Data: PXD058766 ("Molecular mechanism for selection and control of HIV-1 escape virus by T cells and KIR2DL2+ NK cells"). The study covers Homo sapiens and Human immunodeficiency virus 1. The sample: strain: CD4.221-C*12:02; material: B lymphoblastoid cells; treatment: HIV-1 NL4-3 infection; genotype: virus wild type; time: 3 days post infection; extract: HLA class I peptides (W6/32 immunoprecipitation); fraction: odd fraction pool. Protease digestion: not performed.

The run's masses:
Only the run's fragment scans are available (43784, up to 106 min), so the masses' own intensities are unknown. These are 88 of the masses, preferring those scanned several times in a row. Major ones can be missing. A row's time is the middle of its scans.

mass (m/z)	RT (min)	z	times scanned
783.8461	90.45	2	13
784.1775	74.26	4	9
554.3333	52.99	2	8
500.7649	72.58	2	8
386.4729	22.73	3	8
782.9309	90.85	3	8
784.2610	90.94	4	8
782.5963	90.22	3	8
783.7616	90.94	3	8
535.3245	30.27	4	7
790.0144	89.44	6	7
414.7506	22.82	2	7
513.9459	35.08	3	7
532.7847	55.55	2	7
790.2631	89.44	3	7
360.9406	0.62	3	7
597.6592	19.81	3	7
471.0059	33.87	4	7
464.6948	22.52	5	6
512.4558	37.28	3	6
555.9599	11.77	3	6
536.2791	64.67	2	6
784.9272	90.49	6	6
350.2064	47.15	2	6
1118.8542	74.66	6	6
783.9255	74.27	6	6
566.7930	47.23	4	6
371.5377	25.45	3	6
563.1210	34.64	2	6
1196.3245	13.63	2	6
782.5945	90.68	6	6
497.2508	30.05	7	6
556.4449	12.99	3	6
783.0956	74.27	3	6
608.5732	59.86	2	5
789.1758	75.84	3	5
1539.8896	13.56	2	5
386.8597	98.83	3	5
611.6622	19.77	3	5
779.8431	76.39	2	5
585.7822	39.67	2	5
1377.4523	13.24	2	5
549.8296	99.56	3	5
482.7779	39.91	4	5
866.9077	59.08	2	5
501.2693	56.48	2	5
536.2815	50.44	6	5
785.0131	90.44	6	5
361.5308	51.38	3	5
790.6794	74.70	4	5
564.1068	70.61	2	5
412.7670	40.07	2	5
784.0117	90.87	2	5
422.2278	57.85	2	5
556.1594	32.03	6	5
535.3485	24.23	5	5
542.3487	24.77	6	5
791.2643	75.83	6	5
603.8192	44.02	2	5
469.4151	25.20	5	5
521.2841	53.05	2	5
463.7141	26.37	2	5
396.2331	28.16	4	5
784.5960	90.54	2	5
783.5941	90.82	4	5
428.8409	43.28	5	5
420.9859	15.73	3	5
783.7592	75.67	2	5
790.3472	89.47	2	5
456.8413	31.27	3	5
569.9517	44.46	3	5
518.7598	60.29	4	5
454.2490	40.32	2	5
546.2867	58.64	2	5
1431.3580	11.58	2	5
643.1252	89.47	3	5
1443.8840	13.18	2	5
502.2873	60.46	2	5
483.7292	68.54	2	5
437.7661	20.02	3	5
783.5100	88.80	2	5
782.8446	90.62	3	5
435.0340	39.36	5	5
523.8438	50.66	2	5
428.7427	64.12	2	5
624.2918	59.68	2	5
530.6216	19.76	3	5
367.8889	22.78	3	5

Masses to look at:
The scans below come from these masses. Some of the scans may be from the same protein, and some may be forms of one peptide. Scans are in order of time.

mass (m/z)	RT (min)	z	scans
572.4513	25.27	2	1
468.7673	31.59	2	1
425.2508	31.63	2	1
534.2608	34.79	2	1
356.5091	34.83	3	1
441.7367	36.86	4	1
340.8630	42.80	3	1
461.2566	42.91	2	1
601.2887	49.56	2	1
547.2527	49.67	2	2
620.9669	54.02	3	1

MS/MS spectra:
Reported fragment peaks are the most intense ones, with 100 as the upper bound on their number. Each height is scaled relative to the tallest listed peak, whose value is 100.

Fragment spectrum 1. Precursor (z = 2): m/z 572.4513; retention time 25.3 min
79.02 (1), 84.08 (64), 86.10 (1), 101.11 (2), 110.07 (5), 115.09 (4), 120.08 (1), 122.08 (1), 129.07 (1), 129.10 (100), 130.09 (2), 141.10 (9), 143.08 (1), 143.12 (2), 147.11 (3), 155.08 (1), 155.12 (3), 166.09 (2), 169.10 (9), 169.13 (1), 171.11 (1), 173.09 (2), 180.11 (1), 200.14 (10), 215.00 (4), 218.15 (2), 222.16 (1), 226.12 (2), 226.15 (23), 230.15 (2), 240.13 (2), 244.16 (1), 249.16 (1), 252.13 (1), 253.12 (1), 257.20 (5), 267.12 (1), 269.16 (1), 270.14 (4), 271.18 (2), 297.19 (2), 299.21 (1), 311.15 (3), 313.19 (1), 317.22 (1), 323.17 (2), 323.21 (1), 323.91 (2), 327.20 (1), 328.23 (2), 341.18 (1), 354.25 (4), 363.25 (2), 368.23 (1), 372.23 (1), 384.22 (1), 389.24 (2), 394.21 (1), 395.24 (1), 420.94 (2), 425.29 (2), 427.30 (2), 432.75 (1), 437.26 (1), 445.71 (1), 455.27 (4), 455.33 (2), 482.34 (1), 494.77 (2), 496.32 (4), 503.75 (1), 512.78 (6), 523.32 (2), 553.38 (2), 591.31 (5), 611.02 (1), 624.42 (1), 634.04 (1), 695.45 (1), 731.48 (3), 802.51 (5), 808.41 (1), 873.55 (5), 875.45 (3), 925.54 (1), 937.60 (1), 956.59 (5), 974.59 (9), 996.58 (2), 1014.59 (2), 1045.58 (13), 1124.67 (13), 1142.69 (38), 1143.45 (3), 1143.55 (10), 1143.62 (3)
Candidate: no confident match

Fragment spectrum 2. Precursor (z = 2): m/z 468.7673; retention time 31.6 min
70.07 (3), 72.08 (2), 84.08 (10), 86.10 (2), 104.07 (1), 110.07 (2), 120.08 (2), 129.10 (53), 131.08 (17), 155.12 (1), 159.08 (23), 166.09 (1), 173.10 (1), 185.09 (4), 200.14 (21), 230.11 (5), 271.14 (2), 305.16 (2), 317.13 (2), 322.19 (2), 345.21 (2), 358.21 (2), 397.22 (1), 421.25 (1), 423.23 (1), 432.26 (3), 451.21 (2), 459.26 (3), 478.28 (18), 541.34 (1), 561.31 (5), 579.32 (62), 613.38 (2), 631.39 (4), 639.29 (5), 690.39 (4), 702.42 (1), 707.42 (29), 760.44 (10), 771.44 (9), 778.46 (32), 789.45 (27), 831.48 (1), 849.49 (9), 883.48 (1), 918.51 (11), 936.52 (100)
Candidate: SAAKTGVRF - 99%
Interpreted peaks: 166.09 y1+ | 322.19 y2+ | 421.25 y3+ | 478.28 y4+ | 579.32 y5+ | 707.42 y6+ | 778.46 y7+ | 849.49 y8+ | 159.08 b2+ | 230.11 b3+ | 358.21 b4+ | 459.26 b5+ | 771.44 b8+ | 305.16 y2-NH3+ | 561.31 y5-H2O+ | 690.39 y6-NH3+ | 345.21 y6-H2O++ | 760.44 y7-H2O+ | 831.48 y8-H2O+ | 131.08 a2+ | 936.52 prec+ | 200.14 internal AK | 72.08 imm(V) | 84.08 imm(K-NH3) | 120.08 imm(F)

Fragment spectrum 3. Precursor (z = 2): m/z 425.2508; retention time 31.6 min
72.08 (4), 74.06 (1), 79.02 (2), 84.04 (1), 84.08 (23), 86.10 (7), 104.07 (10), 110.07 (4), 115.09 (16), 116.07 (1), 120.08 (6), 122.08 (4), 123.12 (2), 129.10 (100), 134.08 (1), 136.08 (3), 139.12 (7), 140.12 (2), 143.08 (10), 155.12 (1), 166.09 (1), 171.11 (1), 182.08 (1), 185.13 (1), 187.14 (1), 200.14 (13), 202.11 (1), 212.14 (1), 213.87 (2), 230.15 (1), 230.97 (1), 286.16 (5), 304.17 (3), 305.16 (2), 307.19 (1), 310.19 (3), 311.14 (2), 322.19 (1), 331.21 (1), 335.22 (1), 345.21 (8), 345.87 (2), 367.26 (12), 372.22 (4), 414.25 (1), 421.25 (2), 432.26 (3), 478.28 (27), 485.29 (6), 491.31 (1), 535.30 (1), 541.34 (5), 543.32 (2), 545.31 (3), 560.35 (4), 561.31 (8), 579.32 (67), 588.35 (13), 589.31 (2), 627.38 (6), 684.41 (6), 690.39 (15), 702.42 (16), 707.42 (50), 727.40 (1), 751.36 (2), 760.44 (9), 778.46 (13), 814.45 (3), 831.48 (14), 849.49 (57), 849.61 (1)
Compared with scan 2, this peptide measures about 87.03 Da lighter. Shared peaks include scan 2's y1+, y2+, y3+, y4+, y5+, y6+ and y7+. Shifted by that mass: that scan's b3+ to 143.08 (b2+ here), b5+ to 372.22 (b4+ here), b8+ to 684.41 (b7+ here).
Candidate: AAKTGVRF - 99%
Interpreted peaks: 166.09 y1+ | 322.19 y2+ | 421.25 y3+ | 478.28 y4+ | 579.32 y5+ | 707.42 y6+ | 778.46 y7+ | 143.08 b2+ | 372.22 b4+ | 684.41 b7+ | 304.17 y2-H2O+ | 305.16 y2-NH3+ | 561.31 y5-H2O+ | 690.39 y6-NH3+ | 345.21 y6-H2O++ | 760.44 y7-H2O+ | 115.09 a2+ | 849.49 prec+ | 200.14 internal AK | 212.14 internal KT-H2O | 230.15 internal KT | 414.25 internal TGVR | 72.08 imm(V) | 74.06 imm(T) | 84.08 imm(K-NH3) | 120.08 imm(F)

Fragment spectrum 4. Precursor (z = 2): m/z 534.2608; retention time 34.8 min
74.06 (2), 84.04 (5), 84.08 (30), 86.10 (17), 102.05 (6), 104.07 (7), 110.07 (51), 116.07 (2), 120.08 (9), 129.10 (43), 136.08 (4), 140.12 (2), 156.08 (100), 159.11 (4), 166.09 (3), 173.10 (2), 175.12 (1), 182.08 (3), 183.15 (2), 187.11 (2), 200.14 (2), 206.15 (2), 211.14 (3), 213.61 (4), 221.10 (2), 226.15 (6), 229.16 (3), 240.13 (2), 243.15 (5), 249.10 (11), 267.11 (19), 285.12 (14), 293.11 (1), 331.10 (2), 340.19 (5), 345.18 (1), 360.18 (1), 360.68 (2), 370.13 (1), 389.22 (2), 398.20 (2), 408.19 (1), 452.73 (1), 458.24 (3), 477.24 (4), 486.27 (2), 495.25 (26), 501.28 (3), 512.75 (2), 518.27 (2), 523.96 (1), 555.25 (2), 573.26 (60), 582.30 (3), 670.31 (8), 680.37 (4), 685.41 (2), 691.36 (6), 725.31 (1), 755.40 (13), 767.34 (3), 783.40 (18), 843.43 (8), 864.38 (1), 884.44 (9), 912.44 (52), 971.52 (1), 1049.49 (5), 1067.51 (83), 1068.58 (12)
Candidate: SVRDDPLEH - 99%
Interpreted peaks: 156.08 y1+ | 285.12 y2+ | 398.20 y3+ | 495.25 y4+ | 725.31 y6+ | 187.11 b2+ | 458.24 b4+ | 573.26 b5+ | 670.31 b6+ | 783.40 b7+ | 912.44 b8+ | 267.11 y2-H2O+ | 477.24 y4-H2O+ | 864.38 y7-NH3+ | 555.25 b5-H2O+ | 159.11 a2+ | 755.40 a7+ | 884.44 a8+ | 1067.51 prec+ | 183.15 internal PL-CO | 211.14 internal PL | 340.19 internal PLE | 84.04 imm(E-H2O) | 86.10 imm(L/I) | 102.05 imm(E) | 110.07 imm(H)

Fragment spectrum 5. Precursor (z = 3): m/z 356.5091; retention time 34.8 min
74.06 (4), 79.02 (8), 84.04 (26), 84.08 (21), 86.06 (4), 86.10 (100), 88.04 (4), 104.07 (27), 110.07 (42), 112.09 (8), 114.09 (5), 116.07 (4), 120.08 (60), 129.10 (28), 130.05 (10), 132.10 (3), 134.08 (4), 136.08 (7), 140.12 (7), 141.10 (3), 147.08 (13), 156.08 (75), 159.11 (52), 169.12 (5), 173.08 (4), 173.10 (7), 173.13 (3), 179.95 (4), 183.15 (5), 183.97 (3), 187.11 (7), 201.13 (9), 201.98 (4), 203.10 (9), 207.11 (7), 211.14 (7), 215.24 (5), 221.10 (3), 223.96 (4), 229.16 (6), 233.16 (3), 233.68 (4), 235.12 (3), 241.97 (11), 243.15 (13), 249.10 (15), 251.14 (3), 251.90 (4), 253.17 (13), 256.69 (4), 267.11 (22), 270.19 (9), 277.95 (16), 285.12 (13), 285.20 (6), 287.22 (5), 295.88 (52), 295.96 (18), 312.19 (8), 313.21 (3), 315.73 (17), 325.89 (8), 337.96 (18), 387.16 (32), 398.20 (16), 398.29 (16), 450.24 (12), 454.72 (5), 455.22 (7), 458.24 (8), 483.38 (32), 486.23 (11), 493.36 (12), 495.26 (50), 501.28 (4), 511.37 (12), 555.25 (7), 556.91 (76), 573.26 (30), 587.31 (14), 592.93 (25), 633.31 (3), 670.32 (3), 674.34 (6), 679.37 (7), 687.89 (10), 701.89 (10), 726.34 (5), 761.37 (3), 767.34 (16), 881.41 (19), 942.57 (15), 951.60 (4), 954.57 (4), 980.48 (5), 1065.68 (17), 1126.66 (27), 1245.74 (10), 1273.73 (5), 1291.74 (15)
Same neutral mass as scan 4, at another charge and at about the same time. Shared peaks include scan 4's b2+, b4+, b5+, b6+, y1+, y2+, y3+ and y4+.
Candidate: SVRDDPLEH - 99%
Interpreted peaks: 156.08 y1+ | 285.12 y2+ | 398.20 y3+ | 495.26 y4+ | 881.41 y7+ | 980.48 y8+ | 187.11 b2+ | 458.24 b4+ | 573.26 b5+ | 670.32 b6+ | 267.11 y2-H2O+ | 555.25 b5-H2O+ | 159.11 a2+ | 387.16 internal RDD | 486.23 internal VRDD | 84.04 imm(E-H2O) | 86.10 imm(L/I) | 88.04 imm(D) | 110.07 imm(H) | 112.09 imm(R-NH3)
Likely co-fragmented peptide: LRKLFSSHRFQ, charge 4, m/z 355.46; its peaks: 147.08 y1+ | 270.19 b2+ | 398.29 b3+ | 450.24 y3+ | 511.37 b4+ | 587.31 y4+ | 674.34 y5+ | 761.37 y6+

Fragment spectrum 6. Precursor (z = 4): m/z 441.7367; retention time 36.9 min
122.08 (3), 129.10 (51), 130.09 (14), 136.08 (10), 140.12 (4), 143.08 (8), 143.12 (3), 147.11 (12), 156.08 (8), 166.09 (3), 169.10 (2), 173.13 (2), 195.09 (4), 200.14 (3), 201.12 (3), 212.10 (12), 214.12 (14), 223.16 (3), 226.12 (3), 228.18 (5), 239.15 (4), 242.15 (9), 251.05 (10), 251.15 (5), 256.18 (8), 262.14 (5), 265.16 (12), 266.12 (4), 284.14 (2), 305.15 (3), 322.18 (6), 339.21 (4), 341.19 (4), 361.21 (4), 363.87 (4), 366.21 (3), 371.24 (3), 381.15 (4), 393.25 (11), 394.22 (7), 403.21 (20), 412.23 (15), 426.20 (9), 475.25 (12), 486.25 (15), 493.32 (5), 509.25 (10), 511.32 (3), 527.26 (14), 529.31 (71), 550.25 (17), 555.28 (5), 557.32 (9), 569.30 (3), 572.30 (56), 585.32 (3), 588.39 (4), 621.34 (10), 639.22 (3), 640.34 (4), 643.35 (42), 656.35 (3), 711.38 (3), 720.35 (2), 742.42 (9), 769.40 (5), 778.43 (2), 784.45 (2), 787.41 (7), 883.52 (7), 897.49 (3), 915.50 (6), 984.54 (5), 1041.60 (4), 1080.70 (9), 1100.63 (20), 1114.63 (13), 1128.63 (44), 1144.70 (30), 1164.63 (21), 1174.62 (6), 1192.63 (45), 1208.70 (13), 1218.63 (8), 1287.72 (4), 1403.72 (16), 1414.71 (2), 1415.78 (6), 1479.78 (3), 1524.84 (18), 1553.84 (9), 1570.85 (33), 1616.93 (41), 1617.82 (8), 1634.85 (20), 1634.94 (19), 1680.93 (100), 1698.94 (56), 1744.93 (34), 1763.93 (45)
Candidate: VRFM(+15.99)TKIYHPNVDK - 90%
Interpreted peaks: 147.11 y1+ | 262.14 y2+ | 361.21 y3+ | 475.25 y4+ | 572.30 y5+ | 256.18 b2+ | 1192.63 b9+ | 1403.72 b11+ | 1617.82 b13+ | 129.10 y1-H2O+ | 130.09 y1-NH3+ | 555.28 y5-NH3+ | 239.15 b2-NH3+ | 1128.63 b9-CH4SO+ | 1174.62 b9-H2O+ | 228.18 a2+ | 1164.63 a9+ | 1763.93 prec+ | 136.08 imm(Y)

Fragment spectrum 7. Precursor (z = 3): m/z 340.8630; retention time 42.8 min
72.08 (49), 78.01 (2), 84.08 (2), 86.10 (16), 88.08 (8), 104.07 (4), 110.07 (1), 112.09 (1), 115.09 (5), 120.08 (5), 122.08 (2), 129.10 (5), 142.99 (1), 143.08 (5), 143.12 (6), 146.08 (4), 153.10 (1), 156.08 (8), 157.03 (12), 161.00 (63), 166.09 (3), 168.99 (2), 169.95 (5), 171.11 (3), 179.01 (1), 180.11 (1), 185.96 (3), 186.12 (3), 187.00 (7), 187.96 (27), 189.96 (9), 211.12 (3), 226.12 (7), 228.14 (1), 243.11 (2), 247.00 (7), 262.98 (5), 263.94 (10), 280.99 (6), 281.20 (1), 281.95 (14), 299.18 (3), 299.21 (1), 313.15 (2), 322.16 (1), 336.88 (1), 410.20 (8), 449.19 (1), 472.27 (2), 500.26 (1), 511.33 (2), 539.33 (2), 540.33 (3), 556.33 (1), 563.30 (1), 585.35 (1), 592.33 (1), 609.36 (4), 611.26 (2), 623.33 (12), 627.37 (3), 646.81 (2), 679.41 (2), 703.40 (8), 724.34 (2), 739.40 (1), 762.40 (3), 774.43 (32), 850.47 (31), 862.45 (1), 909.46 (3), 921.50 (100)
Candidate: VAARPGRFF - 95%
Interpreted peaks: 166.09 y1+ | 313.15 y2+ | 623.33 y5+ | 850.47 y7+ | 921.50 y8+ | 171.11 b2+ | 762.40 y6-NH3+ | 153.10 b2-H2O+ | 143.12 a2+ | 299.18 internal AAR | 72.08 imm(V) | 112.09 imm(R-NH3) | 120.08 imm(F)

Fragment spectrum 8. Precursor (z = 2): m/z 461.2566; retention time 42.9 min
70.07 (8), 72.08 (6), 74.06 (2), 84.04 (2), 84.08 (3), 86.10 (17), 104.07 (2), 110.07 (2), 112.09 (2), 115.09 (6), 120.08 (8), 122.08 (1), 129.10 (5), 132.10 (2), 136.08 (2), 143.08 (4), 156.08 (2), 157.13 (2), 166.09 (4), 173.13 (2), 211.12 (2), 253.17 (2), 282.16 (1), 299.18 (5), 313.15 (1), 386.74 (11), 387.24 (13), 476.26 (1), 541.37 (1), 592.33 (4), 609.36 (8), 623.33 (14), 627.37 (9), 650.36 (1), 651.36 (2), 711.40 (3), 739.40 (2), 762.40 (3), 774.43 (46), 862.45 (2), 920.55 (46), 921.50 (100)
Compared with scan 7, this peptide measures about 99.07 Da lighter. Recurring here: scan 7's y1+, y2+ and y5+.
Candidate: AARPGRFF - 98%
Interpreted peaks: 166.09 y1+ | 313.15 y2+ | 623.33 y5+ | 143.08 b2+ | 299.18 b3+ | 609.36 b6+ | 762.40 y6-NH3+ | 282.16 b3-NH3+ | 592.33 b6-NH3+ | 739.40 b7-NH3+ | 115.09 a2+ | 921.50 prec+ | 70.07 imm(P) | 112.09 imm(R-NH3) | 120.08 imm(F)

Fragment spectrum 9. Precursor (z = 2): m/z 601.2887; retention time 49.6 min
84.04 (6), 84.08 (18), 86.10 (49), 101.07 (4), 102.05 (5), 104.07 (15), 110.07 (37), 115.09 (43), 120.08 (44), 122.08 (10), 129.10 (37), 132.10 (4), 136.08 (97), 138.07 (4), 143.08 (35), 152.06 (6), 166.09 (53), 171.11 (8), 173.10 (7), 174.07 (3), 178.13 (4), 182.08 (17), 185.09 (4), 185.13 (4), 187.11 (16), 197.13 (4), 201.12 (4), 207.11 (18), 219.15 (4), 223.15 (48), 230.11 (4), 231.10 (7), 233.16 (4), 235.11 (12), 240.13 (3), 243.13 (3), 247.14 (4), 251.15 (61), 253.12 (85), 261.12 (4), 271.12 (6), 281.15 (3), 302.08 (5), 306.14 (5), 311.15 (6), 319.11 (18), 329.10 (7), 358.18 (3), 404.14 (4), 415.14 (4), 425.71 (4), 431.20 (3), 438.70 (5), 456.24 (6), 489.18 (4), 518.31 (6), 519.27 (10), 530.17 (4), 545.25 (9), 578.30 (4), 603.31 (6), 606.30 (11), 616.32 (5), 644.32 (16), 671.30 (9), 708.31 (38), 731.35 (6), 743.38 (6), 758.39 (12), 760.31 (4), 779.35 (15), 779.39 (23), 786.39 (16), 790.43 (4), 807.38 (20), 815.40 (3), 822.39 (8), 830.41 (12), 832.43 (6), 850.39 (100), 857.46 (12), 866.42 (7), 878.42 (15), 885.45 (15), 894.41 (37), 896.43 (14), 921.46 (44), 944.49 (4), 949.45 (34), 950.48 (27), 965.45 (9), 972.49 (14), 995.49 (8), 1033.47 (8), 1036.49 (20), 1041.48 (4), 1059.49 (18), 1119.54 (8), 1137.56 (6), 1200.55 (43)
Candidate: AAYGRSPM(+15.99)VSF - 99%
Interpreted peaks: 166.09 y1+ | 253.12 y2+ | 896.43 y8+ | 1059.49 y9+ | 143.08 b2+ | 306.14 b3+ | 519.27 b5+ | 606.30 b6+ | 850.39 b8+ | 949.45 b9+ | 1036.49 b10+ | 235.11 y2-H2O+ | 832.43 y8-CH4SO+ | 878.42 y8-H2O+ | 995.49 y9-CH4SO+ | 1041.48 y9-H2O+ | 786.39 b8-CH4SO+ | 885.45 b9-CH4SO+ | 972.49 b10-CH4SO+ | 115.09 a2+ | 578.30 a6+ | 822.39 a8+ | 921.46 a9+ | 431.20 internal SPM(+15.99)V | 120.08 imm(F) | 136.08 imm(Y)

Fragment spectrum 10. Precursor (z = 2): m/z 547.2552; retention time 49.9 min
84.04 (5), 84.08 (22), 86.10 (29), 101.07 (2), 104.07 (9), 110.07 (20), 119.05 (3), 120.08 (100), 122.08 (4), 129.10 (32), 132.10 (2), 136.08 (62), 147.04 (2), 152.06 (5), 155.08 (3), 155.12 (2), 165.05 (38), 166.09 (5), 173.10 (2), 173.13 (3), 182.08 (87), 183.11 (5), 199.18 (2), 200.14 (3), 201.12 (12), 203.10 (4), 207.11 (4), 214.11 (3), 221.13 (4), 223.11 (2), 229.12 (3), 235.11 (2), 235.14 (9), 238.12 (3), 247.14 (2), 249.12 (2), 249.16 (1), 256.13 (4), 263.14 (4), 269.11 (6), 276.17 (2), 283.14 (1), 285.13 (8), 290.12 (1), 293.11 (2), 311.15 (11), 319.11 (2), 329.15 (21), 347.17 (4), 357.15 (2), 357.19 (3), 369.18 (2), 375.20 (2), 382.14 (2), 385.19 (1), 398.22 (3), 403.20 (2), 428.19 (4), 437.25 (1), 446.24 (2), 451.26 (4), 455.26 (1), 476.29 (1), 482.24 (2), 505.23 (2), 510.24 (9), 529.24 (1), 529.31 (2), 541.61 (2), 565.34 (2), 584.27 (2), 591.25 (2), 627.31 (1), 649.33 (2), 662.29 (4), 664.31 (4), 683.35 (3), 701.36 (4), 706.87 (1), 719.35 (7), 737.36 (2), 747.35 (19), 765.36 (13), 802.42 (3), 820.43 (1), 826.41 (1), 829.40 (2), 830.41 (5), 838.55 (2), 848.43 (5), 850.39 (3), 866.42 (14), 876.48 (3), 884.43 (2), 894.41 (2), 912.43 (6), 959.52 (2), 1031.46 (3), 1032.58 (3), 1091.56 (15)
Candidate: KAM(+15.99)YPGTFY - 99%
Interpreted peaks: 182.08 y1+ | 329.15 y2+ | 584.27 y5+ | 200.14 b2+ | 347.17 b3+ | 510.24 b4+ | 664.31 b6+ | 765.36 b7+ | 912.43 b8+ | 183.11 b2-NH3+ | 446.24 b4-CH4SO+ | 701.36 b7-CH4SO+ | 848.43 b8-CH4SO+ | 894.41 b8-H2O+ | 482.24 a4+ | 737.36 a7+ | 884.43 a8+ | 155.08 internal PG | 221.13 internal TF-CO | 238.12 internal PGT-H2O | 249.12 internal TF | 256.13 internal PGT | 382.14 internal AM(+15.99)Y | 403.20 internal PGTF | 84.08 imm(K-NH3) | 120.08 imm(F) | 136.08 imm(Y)

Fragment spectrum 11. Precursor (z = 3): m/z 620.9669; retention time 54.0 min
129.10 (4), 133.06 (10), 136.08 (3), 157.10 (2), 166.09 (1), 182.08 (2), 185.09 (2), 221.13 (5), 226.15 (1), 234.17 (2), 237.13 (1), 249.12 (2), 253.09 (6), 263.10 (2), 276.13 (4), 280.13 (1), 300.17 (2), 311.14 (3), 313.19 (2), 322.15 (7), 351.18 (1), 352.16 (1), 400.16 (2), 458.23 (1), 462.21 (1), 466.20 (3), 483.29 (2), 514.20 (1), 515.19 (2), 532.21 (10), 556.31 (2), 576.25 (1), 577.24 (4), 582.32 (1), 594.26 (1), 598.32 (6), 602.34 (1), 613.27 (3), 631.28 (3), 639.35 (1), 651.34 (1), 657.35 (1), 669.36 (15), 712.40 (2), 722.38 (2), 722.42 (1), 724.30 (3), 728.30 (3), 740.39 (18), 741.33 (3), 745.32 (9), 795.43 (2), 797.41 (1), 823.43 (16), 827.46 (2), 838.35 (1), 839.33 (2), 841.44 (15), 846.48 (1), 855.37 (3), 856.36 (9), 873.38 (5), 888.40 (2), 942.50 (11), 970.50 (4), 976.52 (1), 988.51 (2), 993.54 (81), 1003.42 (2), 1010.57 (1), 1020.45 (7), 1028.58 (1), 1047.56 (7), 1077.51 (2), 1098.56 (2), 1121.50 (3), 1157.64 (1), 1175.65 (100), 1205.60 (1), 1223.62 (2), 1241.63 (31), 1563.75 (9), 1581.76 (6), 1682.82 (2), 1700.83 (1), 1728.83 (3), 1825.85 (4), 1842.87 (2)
Candidate: SPKGLDAATFQNVHDFN - 99%
Interpreted peaks: 133.06 y1+ | 280.13 y2+ | 532.21 y4+ | 631.28 y5+ | 745.32 y6+ | 873.38 y7+ | 1020.45 y8+ | 1121.50 y9+ | 185.09 b2+ | 313.19 b3+ | 157.10 b3++ | 483.29 b5+ | 598.32 b6+ | 669.36 b7+ | 740.39 b8+ | 841.44 b9+ | 988.51 b10+ | 1581.76 b15+ | 1728.83 b16+ | 263.10 y2-NH3+ | 514.20 y4-H2O+ | 515.19 y4-NH3+ | 613.27 y5-H2O+ | 728.30 y6-NH3+ | 855.37 y7-H2O+ | 856.36 y7-NH3+ | 1003.42 y8-NH3+ | 651.34 b7-H2O+ | 722.38 b8-H2O+ | 823.43 b9-H2O+ | 970.50 b10-H2O+ | 1098.56 b11-H2O+ | 1563.75 b15-H2O+ | 712.40 a8+ | 1700.83 a16+ | 351.18 internal NVH | 352.16 internal VHD | 400.16 internal HDF | 466.20 internal NVHD | 582.32 internal PKGLDA

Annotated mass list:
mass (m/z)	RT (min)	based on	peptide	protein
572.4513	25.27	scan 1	unknown	-
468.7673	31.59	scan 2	SAAKTGVRF	NUSAP1
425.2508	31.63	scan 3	AAKTGVRF	NUSAP1
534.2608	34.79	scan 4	SVRDDPLEH	CSPP1
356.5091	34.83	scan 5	SVRDDPLEH	CSPP1
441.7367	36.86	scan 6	VRFM(+15.99)TKIYHPNVDK	UBE2N (or a close relative)
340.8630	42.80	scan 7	VAARPGRFF	SLX1A
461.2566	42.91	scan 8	AARPGRFF	SLX1A
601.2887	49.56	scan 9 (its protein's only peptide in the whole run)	AAYGRSPM(+15.99)VSF	TLE3 (rests on one peptide)
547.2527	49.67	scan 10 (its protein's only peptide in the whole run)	KAM(+15.99)YPGTFY	APOBEC3C (rests on one peptide)
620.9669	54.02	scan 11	SPKGLDAATFQNVHDFN	CSPP1

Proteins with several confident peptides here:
- Scans 2 and 3: 2 peptides of Nucleolar and spindle-associated protein 1 (NUSAP1, Q9BXS6). These scans cover residues 276-284 of its 441 residues.
- Scans 4, 5 and 11: 2 peptides of Centrosome and spindle pole-associated protein 1 (CSPP1, Q1MSJ5). These scans cover residues 13-21 and 998-1014 of its 1256 residues.
- Scans 7 and 8: 2 peptides of Structure-specific endonuclease subunit SLX1 (SLX1A, Q9BQ83). These scans cover residues 6-14 of its 275 residues.